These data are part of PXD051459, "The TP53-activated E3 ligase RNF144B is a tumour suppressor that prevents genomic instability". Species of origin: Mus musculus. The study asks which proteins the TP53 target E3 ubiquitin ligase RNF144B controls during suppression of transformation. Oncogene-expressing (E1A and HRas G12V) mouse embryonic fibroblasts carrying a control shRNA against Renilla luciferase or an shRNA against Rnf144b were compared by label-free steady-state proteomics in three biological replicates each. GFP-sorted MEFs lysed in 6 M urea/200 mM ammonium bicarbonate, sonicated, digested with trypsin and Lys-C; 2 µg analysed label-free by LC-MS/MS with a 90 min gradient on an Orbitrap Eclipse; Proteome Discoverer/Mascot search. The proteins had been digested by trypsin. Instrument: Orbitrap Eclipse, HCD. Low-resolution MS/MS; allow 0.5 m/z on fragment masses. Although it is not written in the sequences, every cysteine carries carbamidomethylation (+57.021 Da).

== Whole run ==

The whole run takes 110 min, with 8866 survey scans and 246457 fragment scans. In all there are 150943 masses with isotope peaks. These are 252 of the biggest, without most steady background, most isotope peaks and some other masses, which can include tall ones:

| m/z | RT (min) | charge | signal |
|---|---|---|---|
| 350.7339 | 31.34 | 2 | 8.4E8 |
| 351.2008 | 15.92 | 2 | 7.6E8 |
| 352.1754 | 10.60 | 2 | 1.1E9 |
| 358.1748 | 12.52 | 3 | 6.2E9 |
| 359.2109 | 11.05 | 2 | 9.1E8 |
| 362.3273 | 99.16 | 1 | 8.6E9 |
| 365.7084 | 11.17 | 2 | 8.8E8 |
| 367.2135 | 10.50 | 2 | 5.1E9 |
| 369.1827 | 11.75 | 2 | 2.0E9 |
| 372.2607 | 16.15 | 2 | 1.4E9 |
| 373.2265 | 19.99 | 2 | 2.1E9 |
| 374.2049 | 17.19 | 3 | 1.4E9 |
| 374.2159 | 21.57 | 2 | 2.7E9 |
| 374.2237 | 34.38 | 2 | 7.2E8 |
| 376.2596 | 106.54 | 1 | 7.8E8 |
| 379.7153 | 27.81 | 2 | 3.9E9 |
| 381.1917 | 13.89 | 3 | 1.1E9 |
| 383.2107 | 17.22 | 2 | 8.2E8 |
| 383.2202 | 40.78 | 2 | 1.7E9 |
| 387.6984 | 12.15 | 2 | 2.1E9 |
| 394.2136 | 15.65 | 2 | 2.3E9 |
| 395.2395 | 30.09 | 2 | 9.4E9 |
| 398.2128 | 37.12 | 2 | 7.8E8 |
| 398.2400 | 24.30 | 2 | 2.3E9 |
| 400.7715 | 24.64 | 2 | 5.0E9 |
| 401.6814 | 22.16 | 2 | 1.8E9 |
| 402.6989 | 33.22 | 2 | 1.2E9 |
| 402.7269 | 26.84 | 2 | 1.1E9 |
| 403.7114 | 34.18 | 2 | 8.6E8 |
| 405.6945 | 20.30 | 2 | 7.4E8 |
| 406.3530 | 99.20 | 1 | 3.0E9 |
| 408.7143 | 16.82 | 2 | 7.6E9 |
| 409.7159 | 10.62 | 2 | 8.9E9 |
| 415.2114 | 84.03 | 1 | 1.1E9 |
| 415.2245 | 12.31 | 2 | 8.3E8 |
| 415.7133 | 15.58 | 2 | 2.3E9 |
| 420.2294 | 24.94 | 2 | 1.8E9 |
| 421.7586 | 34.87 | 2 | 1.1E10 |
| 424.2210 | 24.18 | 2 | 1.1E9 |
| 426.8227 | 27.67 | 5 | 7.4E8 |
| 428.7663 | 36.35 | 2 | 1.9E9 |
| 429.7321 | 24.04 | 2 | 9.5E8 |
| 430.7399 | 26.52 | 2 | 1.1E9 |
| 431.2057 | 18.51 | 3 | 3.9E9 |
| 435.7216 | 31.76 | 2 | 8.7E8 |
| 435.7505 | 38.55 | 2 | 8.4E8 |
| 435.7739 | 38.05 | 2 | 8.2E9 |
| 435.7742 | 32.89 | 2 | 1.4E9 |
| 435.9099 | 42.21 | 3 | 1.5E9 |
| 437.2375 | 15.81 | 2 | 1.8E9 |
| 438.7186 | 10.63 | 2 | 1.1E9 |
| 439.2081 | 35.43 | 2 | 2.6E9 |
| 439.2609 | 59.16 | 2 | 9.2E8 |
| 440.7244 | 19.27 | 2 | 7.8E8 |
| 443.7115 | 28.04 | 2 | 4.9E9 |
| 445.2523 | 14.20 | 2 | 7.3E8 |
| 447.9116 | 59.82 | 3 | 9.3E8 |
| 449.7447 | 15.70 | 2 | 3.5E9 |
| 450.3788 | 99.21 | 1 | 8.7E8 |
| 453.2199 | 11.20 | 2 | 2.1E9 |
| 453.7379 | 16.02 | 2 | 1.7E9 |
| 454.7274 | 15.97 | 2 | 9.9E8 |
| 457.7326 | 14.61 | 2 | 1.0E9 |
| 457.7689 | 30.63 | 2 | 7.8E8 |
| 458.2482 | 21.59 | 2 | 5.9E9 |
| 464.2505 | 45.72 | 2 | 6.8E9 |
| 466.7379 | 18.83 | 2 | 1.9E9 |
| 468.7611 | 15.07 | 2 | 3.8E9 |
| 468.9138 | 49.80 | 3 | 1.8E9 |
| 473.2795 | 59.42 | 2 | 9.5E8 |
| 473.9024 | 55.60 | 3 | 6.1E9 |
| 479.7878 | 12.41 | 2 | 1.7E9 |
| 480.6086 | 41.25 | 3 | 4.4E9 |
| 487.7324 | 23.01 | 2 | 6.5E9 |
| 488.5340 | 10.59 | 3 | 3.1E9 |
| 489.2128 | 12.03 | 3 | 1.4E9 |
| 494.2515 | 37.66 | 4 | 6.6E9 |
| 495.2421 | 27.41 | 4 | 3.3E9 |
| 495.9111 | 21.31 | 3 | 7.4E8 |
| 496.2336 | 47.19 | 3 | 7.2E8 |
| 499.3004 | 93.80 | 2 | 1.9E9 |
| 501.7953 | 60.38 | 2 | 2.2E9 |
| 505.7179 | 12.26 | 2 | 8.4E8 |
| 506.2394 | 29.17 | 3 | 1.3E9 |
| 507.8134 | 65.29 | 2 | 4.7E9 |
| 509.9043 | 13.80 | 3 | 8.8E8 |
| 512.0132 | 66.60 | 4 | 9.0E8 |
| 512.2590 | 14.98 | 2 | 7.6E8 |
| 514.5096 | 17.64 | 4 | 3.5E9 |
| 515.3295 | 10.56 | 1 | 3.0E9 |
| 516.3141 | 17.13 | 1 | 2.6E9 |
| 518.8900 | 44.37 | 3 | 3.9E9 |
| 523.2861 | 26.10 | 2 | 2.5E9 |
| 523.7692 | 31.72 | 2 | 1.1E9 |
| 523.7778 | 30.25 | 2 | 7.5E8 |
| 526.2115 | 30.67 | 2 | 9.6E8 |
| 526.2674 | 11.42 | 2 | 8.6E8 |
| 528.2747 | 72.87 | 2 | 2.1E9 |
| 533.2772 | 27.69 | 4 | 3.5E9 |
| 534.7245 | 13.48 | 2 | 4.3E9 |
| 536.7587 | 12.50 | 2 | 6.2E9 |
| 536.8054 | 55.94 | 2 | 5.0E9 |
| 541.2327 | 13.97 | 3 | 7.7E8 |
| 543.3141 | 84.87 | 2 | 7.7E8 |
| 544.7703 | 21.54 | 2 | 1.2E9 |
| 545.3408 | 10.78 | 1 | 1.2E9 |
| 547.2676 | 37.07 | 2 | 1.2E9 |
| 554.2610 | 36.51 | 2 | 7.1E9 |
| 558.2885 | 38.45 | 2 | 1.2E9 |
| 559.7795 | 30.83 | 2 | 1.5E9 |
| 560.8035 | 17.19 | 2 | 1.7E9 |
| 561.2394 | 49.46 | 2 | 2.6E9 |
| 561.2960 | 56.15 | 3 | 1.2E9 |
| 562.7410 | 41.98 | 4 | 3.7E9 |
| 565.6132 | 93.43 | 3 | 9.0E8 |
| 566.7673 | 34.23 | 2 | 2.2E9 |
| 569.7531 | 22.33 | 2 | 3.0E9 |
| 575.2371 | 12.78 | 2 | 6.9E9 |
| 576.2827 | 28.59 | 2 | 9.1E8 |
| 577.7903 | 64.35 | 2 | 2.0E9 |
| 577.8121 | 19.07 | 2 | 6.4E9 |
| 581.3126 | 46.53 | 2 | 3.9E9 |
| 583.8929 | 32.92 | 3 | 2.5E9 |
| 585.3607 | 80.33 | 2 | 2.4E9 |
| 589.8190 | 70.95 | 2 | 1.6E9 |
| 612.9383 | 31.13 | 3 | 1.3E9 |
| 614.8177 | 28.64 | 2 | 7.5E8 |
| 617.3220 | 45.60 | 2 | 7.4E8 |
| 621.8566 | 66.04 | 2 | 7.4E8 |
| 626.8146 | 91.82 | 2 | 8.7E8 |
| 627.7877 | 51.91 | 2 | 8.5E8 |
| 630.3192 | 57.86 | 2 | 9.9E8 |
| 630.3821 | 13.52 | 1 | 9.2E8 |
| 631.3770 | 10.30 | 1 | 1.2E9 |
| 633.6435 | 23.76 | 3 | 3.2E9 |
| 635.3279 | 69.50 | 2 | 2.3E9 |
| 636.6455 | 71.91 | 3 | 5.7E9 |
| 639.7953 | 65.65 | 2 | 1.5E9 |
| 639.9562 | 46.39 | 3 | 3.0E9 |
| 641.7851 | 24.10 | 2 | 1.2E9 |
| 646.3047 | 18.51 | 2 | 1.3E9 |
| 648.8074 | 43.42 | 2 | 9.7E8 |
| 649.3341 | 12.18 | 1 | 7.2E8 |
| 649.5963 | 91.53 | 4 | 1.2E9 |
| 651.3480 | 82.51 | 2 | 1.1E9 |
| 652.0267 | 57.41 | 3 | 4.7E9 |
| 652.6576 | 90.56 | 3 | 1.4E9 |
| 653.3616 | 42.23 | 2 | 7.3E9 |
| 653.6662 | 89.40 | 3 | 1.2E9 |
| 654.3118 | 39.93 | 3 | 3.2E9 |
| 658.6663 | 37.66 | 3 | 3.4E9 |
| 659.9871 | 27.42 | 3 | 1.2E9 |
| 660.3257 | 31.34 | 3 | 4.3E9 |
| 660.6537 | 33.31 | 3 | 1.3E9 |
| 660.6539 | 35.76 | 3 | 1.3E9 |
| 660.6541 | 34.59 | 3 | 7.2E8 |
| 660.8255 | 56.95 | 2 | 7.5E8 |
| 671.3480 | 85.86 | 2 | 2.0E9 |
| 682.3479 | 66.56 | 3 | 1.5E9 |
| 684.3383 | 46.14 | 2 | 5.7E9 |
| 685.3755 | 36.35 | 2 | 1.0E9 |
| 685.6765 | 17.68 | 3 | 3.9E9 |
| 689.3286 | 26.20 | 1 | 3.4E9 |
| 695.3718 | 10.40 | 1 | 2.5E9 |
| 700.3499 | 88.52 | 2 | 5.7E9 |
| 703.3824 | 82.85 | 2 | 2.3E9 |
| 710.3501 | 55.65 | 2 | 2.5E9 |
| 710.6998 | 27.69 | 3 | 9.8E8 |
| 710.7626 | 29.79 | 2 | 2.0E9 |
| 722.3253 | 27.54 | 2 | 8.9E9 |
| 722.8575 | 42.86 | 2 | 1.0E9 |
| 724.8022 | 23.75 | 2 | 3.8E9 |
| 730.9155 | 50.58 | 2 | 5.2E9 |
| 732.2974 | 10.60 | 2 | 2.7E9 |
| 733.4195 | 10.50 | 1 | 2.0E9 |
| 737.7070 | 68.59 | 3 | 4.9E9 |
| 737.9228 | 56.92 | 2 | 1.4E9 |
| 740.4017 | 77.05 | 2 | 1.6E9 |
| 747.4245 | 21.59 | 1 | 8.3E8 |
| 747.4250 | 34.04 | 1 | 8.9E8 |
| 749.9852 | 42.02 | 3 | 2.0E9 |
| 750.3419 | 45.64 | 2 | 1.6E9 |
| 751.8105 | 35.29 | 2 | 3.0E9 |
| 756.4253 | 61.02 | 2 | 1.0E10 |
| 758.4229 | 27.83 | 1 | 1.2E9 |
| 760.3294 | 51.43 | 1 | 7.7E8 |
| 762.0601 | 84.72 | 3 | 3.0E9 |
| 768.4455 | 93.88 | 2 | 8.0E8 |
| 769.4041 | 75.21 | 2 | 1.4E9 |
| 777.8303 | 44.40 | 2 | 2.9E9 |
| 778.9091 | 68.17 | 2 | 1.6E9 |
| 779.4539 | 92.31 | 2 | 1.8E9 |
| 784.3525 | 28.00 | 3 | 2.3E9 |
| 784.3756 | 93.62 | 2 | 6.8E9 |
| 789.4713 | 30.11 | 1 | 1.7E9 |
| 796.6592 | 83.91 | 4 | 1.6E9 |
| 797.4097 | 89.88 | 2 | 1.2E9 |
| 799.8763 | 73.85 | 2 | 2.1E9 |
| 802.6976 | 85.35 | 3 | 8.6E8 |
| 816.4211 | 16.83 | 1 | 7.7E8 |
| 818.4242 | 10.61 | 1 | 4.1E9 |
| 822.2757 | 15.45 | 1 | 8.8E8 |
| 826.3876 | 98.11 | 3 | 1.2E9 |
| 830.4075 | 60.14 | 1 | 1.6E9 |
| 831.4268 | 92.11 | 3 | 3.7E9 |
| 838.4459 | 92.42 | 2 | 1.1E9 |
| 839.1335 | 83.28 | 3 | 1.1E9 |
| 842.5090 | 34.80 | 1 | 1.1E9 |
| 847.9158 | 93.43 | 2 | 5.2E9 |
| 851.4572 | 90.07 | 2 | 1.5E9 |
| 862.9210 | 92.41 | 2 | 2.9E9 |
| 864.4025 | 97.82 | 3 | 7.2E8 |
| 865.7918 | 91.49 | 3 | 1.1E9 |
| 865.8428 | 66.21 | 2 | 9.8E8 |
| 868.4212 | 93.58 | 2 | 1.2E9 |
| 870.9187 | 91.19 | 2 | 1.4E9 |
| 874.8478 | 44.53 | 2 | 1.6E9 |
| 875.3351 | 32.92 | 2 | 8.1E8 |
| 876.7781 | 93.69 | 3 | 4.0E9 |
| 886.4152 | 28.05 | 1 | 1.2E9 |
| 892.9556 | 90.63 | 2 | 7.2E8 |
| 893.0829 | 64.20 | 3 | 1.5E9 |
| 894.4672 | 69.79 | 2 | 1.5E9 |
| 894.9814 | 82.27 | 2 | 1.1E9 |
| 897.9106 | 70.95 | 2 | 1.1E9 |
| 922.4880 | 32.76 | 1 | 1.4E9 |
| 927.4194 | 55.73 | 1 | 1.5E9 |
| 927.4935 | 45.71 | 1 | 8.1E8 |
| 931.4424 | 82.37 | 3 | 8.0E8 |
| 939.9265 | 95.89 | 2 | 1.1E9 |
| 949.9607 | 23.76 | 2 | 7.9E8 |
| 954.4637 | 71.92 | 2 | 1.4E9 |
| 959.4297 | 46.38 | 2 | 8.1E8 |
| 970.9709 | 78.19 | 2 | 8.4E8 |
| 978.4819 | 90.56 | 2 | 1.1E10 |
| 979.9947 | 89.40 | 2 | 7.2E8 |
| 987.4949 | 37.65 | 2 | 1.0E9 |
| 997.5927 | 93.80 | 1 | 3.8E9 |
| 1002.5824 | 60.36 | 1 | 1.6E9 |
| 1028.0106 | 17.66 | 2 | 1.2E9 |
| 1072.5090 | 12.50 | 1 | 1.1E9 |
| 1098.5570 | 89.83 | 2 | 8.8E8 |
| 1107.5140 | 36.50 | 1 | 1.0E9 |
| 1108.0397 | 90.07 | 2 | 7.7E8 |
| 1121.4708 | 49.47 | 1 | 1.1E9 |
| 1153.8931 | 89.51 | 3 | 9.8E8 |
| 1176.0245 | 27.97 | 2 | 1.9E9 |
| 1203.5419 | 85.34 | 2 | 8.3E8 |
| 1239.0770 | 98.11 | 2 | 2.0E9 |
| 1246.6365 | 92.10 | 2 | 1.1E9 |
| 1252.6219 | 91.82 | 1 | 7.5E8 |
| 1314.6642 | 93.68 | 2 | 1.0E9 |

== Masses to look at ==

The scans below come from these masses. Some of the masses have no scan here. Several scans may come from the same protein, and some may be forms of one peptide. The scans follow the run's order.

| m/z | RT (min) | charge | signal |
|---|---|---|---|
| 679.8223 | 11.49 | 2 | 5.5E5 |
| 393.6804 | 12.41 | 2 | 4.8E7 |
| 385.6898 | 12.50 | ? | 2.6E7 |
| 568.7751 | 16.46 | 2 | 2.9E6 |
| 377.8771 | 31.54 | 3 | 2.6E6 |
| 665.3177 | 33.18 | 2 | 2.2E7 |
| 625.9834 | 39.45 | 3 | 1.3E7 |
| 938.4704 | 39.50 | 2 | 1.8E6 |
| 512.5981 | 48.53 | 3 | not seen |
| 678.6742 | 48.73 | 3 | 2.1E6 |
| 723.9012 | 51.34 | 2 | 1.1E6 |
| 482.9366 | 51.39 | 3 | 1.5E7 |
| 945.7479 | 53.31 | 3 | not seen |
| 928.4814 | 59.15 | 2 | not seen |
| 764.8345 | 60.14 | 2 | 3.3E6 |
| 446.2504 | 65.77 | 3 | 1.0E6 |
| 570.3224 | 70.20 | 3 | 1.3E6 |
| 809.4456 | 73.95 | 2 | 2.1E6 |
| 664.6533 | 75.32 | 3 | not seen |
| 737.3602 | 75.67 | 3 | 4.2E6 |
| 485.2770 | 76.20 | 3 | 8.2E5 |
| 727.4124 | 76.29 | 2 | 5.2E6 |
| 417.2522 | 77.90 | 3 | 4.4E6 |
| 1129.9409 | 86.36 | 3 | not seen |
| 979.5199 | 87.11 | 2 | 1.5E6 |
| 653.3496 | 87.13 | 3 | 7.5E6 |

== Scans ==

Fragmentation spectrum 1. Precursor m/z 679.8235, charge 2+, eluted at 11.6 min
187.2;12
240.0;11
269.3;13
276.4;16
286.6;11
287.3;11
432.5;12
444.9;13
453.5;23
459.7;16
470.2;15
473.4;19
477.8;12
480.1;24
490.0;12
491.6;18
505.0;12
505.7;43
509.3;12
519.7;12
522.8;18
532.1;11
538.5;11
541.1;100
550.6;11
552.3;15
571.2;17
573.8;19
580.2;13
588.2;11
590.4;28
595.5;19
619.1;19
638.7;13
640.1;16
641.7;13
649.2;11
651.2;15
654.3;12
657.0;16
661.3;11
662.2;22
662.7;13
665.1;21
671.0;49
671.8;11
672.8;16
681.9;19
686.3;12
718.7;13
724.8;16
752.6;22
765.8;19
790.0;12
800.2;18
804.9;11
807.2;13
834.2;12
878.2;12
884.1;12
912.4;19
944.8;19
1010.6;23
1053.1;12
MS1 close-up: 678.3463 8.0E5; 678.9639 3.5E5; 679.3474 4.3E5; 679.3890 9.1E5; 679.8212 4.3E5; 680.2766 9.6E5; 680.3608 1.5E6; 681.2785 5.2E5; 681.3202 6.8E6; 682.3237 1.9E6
Leading candidate: REEHLSEEAMK
Probability: 95%
Other contenders: none found
Protein: Aftiphilin (Aftph, Q80WT5)
Fragment annotation:
269.3: b2-NH3
505.7: b8^2
552.3: b4
671.0: precursor-H2O^2
752.6: b6
944.8: y8
1010.6: b8

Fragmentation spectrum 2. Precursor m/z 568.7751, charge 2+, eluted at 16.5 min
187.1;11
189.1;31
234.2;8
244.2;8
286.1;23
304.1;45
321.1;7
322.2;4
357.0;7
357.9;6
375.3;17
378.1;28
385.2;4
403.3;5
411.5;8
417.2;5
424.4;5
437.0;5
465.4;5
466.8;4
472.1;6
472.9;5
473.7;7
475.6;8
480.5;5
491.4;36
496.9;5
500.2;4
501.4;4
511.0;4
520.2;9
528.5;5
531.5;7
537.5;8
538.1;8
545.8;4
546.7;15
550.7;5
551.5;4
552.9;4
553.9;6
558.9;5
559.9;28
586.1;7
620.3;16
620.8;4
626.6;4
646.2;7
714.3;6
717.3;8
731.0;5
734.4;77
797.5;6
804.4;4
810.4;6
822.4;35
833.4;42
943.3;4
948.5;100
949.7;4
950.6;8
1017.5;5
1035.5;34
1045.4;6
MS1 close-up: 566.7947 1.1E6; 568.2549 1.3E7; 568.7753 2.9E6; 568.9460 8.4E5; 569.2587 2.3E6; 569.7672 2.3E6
Leading candidate: TSDVNEIGSSK
Probability: 99%
Other contenders: none found
Protein: Aftiphilin (Aftph, Q80WT5)
Fragment annotation:
189.1: b2
234.2: y2
286.1: b3-H2O
304.1: b3
321.1: y3
375.3: a4
378.1: y4
385.2: b4-H2O
403.3: b4
491.4: y5
500.2: b5-NH3
559.9: precursor-H2O^2
620.3: y6
717.3: y7-NH3
734.4: y7
833.4: y8
948.5: y9
949.7: y9+i
1017.5: y10-H2O
1035.5: y10

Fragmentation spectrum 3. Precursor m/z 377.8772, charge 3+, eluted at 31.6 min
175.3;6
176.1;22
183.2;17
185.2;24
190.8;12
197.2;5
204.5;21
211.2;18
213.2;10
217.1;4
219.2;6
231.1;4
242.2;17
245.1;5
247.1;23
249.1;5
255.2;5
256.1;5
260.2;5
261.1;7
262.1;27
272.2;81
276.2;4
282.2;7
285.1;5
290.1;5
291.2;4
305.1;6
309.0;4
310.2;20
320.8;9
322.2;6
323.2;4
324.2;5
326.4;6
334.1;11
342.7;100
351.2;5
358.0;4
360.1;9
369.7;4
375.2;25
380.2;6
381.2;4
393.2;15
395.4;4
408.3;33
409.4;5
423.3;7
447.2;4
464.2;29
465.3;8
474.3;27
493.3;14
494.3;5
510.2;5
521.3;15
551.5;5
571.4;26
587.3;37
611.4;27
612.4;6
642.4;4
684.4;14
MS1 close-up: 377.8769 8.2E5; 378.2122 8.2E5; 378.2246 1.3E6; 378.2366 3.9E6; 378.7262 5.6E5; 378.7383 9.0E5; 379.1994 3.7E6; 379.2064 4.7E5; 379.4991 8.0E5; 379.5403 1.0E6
Leading candidate: RGHGLFAAFR
Probability: 99%
Other contenders: none found
Protein: FERM domain-containing protein 8 (Frmd8, Q3UFK8)
Fragment annotation:
176.1: b3^2
261.1: b5^2
305.1: y2-NH3
322.2: y2
351.2: b3
375.2: y3-H2O
393.2: y3
408.3: b4
409.4: b4+i
447.2: y4-NH3
464.2: y4
465.3: y4+i
521.3: b5
611.4: y5
612.4: y5+i

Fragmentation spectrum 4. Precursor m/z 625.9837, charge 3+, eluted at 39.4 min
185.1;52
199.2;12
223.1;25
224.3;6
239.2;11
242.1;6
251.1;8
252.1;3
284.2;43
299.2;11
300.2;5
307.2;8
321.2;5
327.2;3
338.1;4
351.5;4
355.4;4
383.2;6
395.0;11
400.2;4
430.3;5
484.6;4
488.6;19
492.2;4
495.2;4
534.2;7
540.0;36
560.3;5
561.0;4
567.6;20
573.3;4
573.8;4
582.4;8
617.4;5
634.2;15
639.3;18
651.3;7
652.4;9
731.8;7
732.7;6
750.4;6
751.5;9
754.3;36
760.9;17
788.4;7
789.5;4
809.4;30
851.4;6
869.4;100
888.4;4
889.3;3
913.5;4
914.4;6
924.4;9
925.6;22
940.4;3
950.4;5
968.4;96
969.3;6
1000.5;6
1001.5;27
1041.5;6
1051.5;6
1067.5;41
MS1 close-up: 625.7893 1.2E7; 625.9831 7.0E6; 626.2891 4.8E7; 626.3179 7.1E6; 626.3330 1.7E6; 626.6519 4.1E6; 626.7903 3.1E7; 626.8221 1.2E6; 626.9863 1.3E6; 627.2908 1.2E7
Leading candidate: GTTPGPVFTETPGPHPQR
Probability: 90%
Other contenders: none found
Protein: Receptor-interacting serine/threonine-protein kinase 3 (Ripk3, Q9QZL0)
Fragment annotation:
242.1: b3-H2O
383.2: y3-NH3
395.0: y7^2
400.2: y3
488.6: y13^3
540.0: y15^3
560.3: y10^2
634.2: y5 or y11^2
731.8: y13^2
751.5: y14-H2O^2
760.9: y14^2
788.4: y7
789.5: y7+i
809.4: y15^2
1001.5: y9-NH3

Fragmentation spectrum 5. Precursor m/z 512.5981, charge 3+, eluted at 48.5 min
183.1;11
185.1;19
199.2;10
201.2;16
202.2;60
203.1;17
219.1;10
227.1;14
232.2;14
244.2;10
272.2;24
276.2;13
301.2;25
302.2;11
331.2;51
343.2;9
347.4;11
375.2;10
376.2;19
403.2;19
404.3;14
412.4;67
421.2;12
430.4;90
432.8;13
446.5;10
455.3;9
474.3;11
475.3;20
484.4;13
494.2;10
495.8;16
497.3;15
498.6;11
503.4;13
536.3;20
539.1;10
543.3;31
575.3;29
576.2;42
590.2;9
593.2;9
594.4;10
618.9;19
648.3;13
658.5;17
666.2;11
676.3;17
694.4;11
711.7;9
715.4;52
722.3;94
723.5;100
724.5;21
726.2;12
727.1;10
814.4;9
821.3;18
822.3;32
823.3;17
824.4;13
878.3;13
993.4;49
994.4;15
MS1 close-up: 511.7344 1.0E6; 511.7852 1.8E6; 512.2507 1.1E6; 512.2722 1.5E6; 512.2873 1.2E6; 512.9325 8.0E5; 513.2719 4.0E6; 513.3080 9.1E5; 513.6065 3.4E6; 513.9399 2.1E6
Leading candidate: TRYN[Deamidated]GEVGDIVVGR
Probability: 95%
Other contenders: none found
Protein: Exosome complex component RRP4 (Exosc2, Q8VBV3)
Fragment annotation:
232.2: y2
331.2: y3
412.4: y4-H2O
421.2: b3
430.4: y4
497.3: b9^2
536.3: b4
543.3: y5
575.3: b5-H2O
576.2: b5-NH3
593.2: b5
658.5: y6
715.4: y7
722.3: b6
814.4: y8
821.3: b7
878.3: b8
993.4: b9
994.4: b9+i

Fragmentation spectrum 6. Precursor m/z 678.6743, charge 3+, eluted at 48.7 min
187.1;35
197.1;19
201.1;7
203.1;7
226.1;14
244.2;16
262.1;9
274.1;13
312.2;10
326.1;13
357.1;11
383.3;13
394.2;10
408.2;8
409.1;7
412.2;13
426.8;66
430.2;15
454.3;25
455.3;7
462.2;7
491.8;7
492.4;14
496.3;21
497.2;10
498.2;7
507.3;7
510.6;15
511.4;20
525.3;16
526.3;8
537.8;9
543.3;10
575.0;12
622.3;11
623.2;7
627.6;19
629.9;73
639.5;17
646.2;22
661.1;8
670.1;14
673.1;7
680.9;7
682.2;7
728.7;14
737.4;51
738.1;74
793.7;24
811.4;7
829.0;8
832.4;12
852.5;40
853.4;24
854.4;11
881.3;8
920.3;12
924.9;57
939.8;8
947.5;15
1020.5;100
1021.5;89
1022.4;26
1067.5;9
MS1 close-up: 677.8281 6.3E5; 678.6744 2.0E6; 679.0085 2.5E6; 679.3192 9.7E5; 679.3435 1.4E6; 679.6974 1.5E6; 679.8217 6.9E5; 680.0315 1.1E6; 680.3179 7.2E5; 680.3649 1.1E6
Leading candidate: SVSSSLPVEGAPAPQMPHSR
Probability: 99%
Other contenders: none found
Protein: 3'-5' exoribonuclease 1 (Eri1, Q7TMF2)
Fragment annotation:
187.1: b2
262.1: y2
274.1: b3
426.8: y12^3 or y7^2
430.2: b5-H2O
462.2: y8^2
496.3: y4
543.3: b6-H2O
575.0: y11^2
639.5: y12^2
737.4: y14^2
852.5: y7
853.4: y7+i
881.3: y17^2
924.9: y18^2
1020.5: y9

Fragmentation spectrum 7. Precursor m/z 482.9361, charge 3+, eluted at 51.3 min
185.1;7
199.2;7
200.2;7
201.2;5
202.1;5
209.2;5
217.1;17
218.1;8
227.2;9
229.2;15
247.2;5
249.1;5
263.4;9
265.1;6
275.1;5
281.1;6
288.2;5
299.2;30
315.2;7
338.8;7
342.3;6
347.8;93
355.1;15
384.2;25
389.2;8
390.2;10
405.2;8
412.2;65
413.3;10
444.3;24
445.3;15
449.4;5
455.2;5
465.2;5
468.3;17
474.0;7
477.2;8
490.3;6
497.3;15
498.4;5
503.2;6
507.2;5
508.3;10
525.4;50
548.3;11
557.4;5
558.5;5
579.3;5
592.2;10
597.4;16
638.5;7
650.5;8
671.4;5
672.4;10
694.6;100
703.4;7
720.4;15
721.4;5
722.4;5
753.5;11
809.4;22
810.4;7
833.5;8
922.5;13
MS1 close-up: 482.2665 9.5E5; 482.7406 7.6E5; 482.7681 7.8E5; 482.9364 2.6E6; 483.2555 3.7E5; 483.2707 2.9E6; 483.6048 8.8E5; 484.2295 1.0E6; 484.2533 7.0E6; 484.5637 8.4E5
Leading candidate: PSNILLDPELHAK
Probability: 99%
Other contenders: none found
Protein: Receptor-interacting serine/threonine-protein kinase 3 (Ripk3, Q9QZL0)
Fragment annotation:
185.1: b2
200.2: y2-H2O
263.4: b5^2
281.1: b3-H2O
299.2: b3
347.8: y6^2
355.1: y3
384.2: a4
405.2: y7^2
412.2: b4
413.3: b4+i
468.3: y4
477.2: precursor-H2O^3
490.3: b9^2
497.3: a5
508.3: b5-NH3
525.4: b5
579.3: y5-H2O
597.4: y5
638.5: b6
694.6: y6
753.5: b7
809.4: y7
810.4: y7+i
833.5: b8-NH3
922.5: y8

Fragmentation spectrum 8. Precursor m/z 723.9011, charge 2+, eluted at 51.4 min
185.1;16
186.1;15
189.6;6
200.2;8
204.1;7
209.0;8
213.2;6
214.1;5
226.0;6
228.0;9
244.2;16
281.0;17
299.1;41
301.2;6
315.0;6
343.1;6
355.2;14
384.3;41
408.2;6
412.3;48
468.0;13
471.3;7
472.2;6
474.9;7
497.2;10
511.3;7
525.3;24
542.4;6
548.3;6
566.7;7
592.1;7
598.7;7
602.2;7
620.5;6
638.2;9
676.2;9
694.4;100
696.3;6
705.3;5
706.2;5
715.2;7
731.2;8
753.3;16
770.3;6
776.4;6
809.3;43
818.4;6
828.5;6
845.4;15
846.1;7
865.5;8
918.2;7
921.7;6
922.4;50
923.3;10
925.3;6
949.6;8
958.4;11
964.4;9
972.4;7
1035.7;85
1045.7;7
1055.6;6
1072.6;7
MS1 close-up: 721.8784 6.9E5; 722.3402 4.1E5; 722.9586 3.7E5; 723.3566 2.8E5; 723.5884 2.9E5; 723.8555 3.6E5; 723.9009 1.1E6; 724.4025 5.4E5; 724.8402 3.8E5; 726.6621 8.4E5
The same neutral mass as scan 7, at another charge and at about the same time. Shared peaks include scan 7's b5, b6, b7, y3, y4, y6, y7 and y8.
Leading candidate: PSNILLDPELHAK
Probability: 99%
Other contenders: none found
Protein: Receptor-interacting serine/threonine-protein kinase 3 (Ripk3, Q9QZL0)
Fragment annotation:
185.1: b2
200.2: y2-H2O
281.0: b3-H2O
299.1: b3
355.2: y3
384.3: a4
412.3: b4
468.0: y4
497.2: a5
525.3: b5
638.2: b6
694.4: y6
753.3: b7
809.3: y7
922.4: y8
923.3: y8+i
1035.7: y9

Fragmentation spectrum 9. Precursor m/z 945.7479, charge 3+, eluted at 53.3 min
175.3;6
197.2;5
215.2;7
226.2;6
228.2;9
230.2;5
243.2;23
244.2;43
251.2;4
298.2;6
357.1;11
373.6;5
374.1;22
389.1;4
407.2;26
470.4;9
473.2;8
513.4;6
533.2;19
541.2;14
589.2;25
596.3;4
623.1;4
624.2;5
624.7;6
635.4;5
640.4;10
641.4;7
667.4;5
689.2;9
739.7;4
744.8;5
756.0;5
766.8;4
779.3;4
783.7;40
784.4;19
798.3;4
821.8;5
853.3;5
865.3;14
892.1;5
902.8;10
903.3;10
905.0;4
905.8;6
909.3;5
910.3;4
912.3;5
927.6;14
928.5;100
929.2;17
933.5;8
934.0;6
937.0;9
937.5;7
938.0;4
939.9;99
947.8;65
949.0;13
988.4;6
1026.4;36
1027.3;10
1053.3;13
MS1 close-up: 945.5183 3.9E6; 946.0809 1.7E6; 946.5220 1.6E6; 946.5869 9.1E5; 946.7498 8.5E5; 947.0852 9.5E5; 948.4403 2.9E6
Leading candidate: ELMIHCWGSQSENRPSFQDCEPK
Probability: 99%
Other contenders: none found
Protein: Receptor-interacting serine/threonine-protein kinase 3 (Ripk3, Q9QZL0)
Fragment annotation:
215.2: a2
243.2: b2
244.2: y2
374.1: b3
533.2: y4
624.2: b5
689.2: y11^2
783.7: y19^3
784.4: b6
865.3: y21^3 or b14^2
902.8: y22^3
933.5: y16^2
939.9: precursor-H2O^3
947.8: b16-H2O^2
1026.4: y17^2

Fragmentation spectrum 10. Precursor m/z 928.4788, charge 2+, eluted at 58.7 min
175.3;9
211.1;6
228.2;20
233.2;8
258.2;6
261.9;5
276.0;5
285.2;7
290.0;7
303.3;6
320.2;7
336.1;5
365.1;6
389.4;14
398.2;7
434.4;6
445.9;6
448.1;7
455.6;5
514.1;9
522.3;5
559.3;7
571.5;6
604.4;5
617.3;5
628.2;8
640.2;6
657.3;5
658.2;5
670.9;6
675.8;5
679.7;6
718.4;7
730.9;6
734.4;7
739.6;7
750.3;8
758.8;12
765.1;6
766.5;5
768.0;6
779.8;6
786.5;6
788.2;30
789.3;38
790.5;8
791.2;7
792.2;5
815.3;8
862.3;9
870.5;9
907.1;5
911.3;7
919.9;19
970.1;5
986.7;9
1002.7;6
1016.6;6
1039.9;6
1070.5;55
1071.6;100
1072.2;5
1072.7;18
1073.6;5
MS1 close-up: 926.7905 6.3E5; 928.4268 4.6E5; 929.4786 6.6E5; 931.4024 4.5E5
Leading candidate: VQLGPYQPGQPAACTLR
Probability: 99%
Other contenders: none found
Protein: FERM domain-containing protein 8 (Frmd8, Q3UFK8)
Fragment annotation:
175.3: y1
211.1: b2-NH3
228.2: b2
389.4: y3
398.2: b4
758.8: y14^2
786.5: b7
788.2: y7
1070.5: y10

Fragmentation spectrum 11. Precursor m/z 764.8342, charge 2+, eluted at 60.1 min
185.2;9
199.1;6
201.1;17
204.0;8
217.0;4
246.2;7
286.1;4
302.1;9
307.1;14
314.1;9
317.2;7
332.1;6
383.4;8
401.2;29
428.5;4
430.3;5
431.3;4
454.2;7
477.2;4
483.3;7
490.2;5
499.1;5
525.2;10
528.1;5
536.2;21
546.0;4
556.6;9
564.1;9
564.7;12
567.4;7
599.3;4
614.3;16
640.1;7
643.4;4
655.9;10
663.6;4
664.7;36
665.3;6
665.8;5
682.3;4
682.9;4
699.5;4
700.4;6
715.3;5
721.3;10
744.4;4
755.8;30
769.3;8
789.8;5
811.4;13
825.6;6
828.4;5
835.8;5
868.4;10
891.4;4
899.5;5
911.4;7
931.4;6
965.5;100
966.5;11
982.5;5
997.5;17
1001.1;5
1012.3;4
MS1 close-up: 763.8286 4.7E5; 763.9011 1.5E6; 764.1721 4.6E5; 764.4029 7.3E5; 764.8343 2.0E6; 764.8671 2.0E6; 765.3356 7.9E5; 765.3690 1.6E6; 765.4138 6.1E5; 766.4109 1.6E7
Leading candidate: SPTDYPVEDAFCK
Probability: 99%
Other contenders: none found
Protein: Retinoic acid-induced protein 3 (Gprc5a, Q8BHL4)
Fragment annotation:
185.2: b2
286.1: b3
307.1: y2
401.2: b4
454.2: y3
483.3: y8^2
525.2: y4
536.2: a5
564.7: y9^2
721.3: y12^2
755.8: precursor-H2O^2
769.3: y6
868.4: y7
965.5: y8
966.5: y8+i

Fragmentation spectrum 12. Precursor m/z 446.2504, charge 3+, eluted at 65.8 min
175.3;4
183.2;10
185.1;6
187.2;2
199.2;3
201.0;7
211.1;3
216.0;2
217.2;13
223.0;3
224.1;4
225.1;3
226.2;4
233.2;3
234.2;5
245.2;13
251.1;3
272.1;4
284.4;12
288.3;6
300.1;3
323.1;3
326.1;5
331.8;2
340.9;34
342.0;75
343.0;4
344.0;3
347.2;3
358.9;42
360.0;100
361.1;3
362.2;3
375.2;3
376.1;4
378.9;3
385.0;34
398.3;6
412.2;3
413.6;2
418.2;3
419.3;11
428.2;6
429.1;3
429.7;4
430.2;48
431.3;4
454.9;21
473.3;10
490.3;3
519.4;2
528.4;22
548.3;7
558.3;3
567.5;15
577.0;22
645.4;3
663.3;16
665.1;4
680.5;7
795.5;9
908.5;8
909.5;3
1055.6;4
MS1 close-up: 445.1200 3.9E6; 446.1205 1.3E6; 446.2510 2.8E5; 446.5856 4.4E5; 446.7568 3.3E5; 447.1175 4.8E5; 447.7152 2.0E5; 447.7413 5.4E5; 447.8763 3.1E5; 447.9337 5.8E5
Leading candidate: ALPFLDLHGTPR
Probability: 99%
Other contenders: none found
Protein: Isoform 2 of Negative elongation factor B (Nelfb, Q8C4Y3-3) (or a close relative)
Fragment annotation:
175.3: y1
185.1: b2
272.1: y2
284.4: y5^2
340.9: y6^2
385.0: y10^3
398.3: y7^2
430.2: y4
431.3: y4+i
454.9: y8^2
528.4: y9^2
567.5: y5
577.0: y10^2
663.3: y6-NH3
680.5: y6
795.5: y7
908.5: y8
909.5: y8+i
1055.6: y9

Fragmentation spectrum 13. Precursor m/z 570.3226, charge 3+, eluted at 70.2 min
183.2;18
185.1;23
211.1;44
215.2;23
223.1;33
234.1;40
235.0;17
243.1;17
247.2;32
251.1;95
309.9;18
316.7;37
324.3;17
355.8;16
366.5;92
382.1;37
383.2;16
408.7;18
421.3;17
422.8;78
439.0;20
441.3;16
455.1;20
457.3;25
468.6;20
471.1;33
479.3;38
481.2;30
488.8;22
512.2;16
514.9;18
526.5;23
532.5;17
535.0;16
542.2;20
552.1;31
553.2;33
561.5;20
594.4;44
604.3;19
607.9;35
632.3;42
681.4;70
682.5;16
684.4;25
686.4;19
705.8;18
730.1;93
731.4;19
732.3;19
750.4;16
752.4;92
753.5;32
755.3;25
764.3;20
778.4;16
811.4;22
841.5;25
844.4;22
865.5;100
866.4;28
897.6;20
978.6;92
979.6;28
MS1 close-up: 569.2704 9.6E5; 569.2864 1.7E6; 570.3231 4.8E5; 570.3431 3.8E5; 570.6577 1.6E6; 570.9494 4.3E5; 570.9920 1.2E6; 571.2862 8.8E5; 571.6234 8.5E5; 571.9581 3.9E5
Leading candidate: IHPFHVLIALETYR
Probability: 99%
Other contenders: none found
Protein: RNA-binding protein Ro60 (RO60, O08848)
Fragment annotation:
223.1: a2
251.1: b2
316.7: b5^2
366.5: b6^2
421.3: y3-H2O
422.8: b7^2
479.3: b8^2
514.9: b9^2
604.3: a5
607.9: y10^2
632.3: b5
681.4: y5 or y11^2
686.4: b12^2
730.1: y12^2
731.4: b6
752.4: y6
753.5: y6+i
865.5: y7
866.4: y7+i
978.6: y8
979.6: y8+i

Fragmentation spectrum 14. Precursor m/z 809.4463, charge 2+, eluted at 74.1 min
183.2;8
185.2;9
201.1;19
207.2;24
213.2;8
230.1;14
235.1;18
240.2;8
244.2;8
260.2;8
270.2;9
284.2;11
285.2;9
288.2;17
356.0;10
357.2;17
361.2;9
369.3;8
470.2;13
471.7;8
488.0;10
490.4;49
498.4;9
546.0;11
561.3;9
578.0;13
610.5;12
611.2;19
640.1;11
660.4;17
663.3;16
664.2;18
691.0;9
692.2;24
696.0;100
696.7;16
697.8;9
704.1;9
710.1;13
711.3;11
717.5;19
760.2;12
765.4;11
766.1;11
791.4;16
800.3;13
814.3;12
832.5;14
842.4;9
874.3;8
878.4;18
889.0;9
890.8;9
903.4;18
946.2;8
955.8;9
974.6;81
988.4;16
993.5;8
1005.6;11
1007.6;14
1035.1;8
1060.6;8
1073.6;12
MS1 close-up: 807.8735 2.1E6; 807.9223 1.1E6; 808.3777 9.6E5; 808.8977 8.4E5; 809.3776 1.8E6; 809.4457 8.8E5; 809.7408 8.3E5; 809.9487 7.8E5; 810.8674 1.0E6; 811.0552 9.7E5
Leading candidate: TVSSLGVAADGVAPVFK
Probability: 99%
Other contenders: none found
Protein: WW domain-binding protein 4 (Wbp4, Q61048)
Fragment annotation:
183.2: b2-H2O
201.1: b2
260.2: a3
270.2: b3-H2O
288.2: b3
357.2: b4-H2O
488.0: y10^2
490.4: y4
561.3: y5
660.4: y6
717.5: y7
832.5: y8
903.4: y9
974.6: y10
1073.6: y11

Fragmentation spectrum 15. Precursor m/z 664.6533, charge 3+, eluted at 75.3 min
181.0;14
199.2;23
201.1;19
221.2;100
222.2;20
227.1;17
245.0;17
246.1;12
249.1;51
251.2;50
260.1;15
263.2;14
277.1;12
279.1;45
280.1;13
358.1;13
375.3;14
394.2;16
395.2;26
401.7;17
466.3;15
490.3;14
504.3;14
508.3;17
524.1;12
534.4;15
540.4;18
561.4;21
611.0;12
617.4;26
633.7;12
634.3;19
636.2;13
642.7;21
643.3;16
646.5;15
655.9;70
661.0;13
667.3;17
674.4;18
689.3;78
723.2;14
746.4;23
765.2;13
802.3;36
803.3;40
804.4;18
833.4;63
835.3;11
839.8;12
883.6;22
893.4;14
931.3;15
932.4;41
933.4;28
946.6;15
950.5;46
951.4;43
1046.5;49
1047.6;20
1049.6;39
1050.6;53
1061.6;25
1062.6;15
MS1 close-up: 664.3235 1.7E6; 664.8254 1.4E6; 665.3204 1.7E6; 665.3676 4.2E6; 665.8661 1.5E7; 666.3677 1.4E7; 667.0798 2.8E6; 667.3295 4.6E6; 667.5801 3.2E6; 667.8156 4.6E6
Leading candidate: RNDSSELEDLSELEDLK
Probability: 99%
Other contenders: none found
Protein: SWI/SNF-related matrix-associated actin-dependent regulator of chromatin subfamily A containing DEAD/H box 1 (Smarcad1, Q04692)
Fragment annotation:
260.1: y2
358.1: a3 or y3-NH3
375.3: y3
401.7: b7^2
466.3: b8^2
504.3: y4
617.4: y5
689.3: b6
746.4: y6
802.3: b7
833.4: y7
946.6: y8
1046.5: b9
1047.6: b9+i
1061.6: y9
1062.6: y9+i

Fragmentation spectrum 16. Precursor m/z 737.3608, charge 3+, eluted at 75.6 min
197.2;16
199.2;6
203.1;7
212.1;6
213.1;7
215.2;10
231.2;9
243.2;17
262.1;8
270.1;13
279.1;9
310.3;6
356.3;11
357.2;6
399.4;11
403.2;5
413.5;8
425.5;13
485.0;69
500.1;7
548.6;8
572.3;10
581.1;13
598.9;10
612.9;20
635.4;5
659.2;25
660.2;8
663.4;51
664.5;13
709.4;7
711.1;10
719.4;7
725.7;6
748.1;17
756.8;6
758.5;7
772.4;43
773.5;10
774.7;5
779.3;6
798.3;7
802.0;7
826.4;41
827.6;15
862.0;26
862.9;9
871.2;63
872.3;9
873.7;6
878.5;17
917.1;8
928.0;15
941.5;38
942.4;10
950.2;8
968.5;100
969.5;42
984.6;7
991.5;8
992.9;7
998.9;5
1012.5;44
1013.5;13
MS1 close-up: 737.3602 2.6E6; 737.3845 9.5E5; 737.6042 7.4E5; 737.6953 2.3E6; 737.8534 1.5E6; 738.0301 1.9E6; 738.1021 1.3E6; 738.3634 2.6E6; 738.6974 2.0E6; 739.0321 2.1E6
Leading candidate: RLETYYN[Deamidated]ATEPVISFYDK
Probability: 90%
Other contenders: none found
Protein: Adenylate kinase isoenzyme 1 (Ak1, Q9R0Y5)
Fragment annotation:
213.1: y3^2
262.1: y2
270.1: b2
399.4: b3
485.0: y8^2
500.1: b4
572.3: y4
612.9: b10-H2O^2
659.2: y5
660.2: y5+i
663.4: b5
664.5: b5+i
711.1: b12-H2O^2
772.4: y6
773.5: y6+i
826.4: b6
871.2: y7
872.3: y7+i
941.5: b7
942.4: b7+i
968.5: y8
969.5: y8+i
1012.5: b8
1013.5: b8+i

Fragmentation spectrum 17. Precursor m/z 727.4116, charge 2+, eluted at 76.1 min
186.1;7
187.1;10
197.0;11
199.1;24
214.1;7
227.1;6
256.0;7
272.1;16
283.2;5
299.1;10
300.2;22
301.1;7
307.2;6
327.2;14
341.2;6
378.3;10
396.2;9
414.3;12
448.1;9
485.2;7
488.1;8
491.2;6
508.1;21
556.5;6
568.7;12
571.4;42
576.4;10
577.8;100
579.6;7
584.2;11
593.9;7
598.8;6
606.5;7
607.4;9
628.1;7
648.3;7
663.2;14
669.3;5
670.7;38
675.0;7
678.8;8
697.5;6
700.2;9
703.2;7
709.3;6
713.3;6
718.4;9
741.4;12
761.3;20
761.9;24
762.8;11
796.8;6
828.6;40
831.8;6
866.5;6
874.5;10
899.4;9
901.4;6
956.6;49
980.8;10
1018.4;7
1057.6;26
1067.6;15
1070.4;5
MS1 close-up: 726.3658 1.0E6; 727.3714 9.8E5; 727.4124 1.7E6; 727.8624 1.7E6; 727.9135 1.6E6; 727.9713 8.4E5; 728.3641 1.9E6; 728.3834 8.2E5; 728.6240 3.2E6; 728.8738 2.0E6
Leading candidate: LWPTGASAVPLVSR
Probability: 99%
Other contenders: none found
Protein: Receptor-interacting serine/threonine-protein kinase 3 (Ripk3, Q9QZL0)
Fragment annotation:
283.2: b2-NH3
300.2: b2
571.4: y5
577.8: y12^2
670.7: y13^2 or y6
713.3: b7
718.4: precursor-H2O^2
741.4: y7
828.6: y8
866.5: b9-NH3
899.4: y9
956.6: y10
1057.6: y11

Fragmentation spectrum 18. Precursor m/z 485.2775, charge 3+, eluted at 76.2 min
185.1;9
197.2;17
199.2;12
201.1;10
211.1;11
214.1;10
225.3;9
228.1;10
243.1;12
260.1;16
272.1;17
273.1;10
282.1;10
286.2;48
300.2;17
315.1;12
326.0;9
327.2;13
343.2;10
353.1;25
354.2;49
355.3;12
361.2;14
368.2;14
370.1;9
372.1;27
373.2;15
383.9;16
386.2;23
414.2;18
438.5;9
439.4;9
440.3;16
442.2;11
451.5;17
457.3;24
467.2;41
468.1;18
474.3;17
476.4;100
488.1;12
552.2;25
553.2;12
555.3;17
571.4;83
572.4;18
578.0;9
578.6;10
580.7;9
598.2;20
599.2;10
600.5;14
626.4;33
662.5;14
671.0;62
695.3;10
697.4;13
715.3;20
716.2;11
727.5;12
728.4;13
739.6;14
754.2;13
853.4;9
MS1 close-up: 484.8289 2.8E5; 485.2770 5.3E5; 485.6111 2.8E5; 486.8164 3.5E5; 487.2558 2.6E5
Same neutral mass as scan 17, in a different charge state and at about the same time. Shared peaks include scan 17's b2, y5 and y12^2.
Leading candidate: LWPTGASAVPLVSR
Probability: 99%
Other contenders: none found
Protein: Receptor-interacting serine/threonine-protein kinase 3 (Ripk3, Q9QZL0)
Fragment annotation:
282.1: b2-H2O
286.2: y5^2
300.2: b2
361.2: y3
457.3: y4-NH3
474.3: y4
555.3: b5
571.4: y5
572.4: y5+i
578.0: y12^2
626.4: b6
671.0: y13^2

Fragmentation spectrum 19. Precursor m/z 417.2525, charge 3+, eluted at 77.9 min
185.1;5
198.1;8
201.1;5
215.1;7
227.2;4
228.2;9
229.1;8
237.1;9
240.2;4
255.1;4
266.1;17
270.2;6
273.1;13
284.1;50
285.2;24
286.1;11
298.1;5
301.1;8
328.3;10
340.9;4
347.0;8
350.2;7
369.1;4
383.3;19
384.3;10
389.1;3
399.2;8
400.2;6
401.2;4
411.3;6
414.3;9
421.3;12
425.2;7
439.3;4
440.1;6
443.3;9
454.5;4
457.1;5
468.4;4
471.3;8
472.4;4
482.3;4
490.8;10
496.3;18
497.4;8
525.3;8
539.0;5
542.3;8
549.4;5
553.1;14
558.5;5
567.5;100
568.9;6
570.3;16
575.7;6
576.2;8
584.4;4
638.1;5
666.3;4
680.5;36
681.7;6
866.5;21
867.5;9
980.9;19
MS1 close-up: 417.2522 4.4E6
Leading candidate: VGLNWLALVHK
Probability: 99%
Other contenders: none found
Protein: SWI/SNF-related matrix-associated actin-dependent regulator of chromatin subfamily A containing DEAD/H box 1 (Smarcad1, Q04692)
Fragment annotation:
266.1: y2-H2O
270.2: b3
284.1: y2 or y5^2
340.9: y6^2
383.3: y3
490.8: y8^2
496.3: y4
497.4: y4+i
567.5: y5
570.3: b5
576.2: y10^2
680.5: y6
681.7: y6+i
866.5: y7

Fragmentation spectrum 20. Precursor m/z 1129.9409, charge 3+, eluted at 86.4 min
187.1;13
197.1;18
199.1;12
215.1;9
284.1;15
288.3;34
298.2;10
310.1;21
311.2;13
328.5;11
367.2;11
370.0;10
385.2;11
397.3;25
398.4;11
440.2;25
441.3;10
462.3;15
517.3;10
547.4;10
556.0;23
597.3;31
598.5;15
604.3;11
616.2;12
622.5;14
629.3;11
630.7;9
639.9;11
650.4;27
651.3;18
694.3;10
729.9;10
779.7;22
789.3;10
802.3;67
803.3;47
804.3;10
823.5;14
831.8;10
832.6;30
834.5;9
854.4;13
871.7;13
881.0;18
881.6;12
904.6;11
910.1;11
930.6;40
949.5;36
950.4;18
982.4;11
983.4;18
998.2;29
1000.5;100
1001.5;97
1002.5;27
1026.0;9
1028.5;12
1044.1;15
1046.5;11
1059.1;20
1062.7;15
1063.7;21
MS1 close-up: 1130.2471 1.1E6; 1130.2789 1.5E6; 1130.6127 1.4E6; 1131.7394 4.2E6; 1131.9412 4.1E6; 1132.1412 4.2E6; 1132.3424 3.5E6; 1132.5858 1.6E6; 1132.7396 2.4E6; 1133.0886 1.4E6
Leading candidate: RLGLPLPSDISEPTVSPVISTVQPTPTSNQQK isolated at M+1
Probability: 20%
Other contenders: RLGLPLPSDISEPTVSPVISTVQ[Deamidated]PTPTSNQQK (confidence 10%)
Protein: WW domain-binding protein 4 (Wbp4, Q61048), if the peptide is right
Fragment annotation (best match):
310.1: b3-NH3
385.2: y3-H2O
440.2: b4
441.3: b4+i
517.3: y4
604.3: y5
639.9: b12^2
650.4: b6
802.3: y7
834.5: b8
881.0: b17^2
949.5: b9
950.4: b9+i
982.4: y9-H2O
983.4: y9-NH3
1000.5: y9
1062.7: b10

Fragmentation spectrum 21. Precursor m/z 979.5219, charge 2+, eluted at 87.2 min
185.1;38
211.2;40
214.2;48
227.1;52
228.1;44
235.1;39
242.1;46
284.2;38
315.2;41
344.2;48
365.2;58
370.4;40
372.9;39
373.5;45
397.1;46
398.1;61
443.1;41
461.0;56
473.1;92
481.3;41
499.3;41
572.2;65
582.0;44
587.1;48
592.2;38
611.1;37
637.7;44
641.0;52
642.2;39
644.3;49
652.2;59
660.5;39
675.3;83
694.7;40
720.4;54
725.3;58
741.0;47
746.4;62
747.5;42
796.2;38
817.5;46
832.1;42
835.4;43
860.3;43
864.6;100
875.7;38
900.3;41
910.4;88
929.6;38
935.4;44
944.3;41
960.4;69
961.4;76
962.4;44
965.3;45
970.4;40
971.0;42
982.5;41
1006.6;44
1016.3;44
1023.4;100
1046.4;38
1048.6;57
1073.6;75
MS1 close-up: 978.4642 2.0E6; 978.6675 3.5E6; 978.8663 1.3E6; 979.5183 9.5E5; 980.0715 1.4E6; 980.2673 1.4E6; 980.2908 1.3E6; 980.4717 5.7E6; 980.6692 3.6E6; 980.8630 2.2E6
Leading candidate: DDLEVIHLIEEHQLVR
Probability: 99%
Other contenders: none found
Protein: RNA-binding protein Ro60 (RO60, O08848)
Fragment annotation:
344.2: b3
473.1: b4
572.2: b5
652.2: y5
864.6: y14^2
910.4: y7
935.4: b8
970.4: precursor-H2O^2
1023.4: y8
1048.6: b9

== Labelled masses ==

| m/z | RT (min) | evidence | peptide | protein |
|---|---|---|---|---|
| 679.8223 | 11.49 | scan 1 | REEHLSEEAMK | Aftph |
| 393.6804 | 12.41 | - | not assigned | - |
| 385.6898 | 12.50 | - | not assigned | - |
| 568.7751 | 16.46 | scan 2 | TSDVNEIGSSK | Aftph |
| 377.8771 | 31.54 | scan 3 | RGHGLFAAFR | Frmd8 |
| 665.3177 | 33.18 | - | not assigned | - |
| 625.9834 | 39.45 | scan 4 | GTTPGPVFTETPGPHPQR | Ripk3 |
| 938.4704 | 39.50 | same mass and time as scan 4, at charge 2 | GTTPGPVFTETPGPHPQR | Ripk3 |
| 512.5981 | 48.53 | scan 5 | TRYN[Deamidated]GEVGDIVVGR | Exosc2 |
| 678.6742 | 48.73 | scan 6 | SVSSSLPVEGAPAPQMPHSR | Eri1 |
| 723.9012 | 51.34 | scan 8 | PSNILLDPELHAK | Ripk3 |
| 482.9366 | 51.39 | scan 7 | PSNILLDPELHAK | Ripk3 |
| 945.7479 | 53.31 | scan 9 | ELMIHCWGSQSENRPSFQDCEPK | Ripk3 |
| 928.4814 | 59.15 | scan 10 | VQLGPYQPGQPAACTLR | Frmd8 |
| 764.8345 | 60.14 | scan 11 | SPTDYPVEDAFCK | Gprc5a |
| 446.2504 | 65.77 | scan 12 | ALPFLDLHGTPR | Nelfb (or a close relative) |
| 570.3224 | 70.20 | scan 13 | IHPFHVLIALETYR | RO60 |
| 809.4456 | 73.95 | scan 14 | TVSSLGVAADGVAPVFK | Wbp4 |
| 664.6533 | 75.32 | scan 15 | RNDSSELEDLSELEDLK | Smarcad1 |
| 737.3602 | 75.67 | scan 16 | RLETYYN[Deamidated]ATEPVISFYDK | Ak1 |
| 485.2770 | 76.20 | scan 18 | LWPTGASAVPLVSR | Ripk3 |
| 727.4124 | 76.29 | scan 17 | LWPTGASAVPLVSR | Ripk3 |
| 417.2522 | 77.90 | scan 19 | VGLNWLALVHK | Smarcad1 |
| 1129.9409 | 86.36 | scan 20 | RLGLPLPSDISEPTVSPVISTVQPTPTSNQQK isolated at M+1 (only a guess) | Wbp4, if the peptide is right |
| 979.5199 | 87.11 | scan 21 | DDLEVIHLIEEHQLVR | RO60 |
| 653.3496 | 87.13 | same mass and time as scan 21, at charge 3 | DDLEVIHLIEEHQLVR | RO60 |

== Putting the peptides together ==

- Scans 1 and 2: 2 peptides of Aftiphilin (Aftph, Q80WT5). These scans cover residues 374-384 and 887-897 of its 931 residues.
- Scans 3 and 10: 2 peptides of FERM domain-containing protein 8 (Frmd8, Q3UFK8). These scans cover residues 178-194 and 208-217 of its 466 residues.
- Scans 4, 7, 8, 9, 17 and 18: 4 peptides of Receptor-interacting serine/threonine-protein kinase 3 (Ripk3, Q9QZL0). These scans cover residues 6-19, 146-158, 265-287 and 397-414 of its 486 residues.
- Scans 13 and 21: 2 peptides of RNA-binding protein Ro60 (RO60, O08848). These scans cover residues 240-255 and 319-332 of its 538 residues.
- Scans 15 and 19: 2 peptides of SWI/SNF-related matrix-associated actin-dependent regulator of chromatin subfamily A containing DEAD/H box 1 (Smarcad1, Q04692). These scans cover residues 141-157 and 498-508 of its 1021 residues.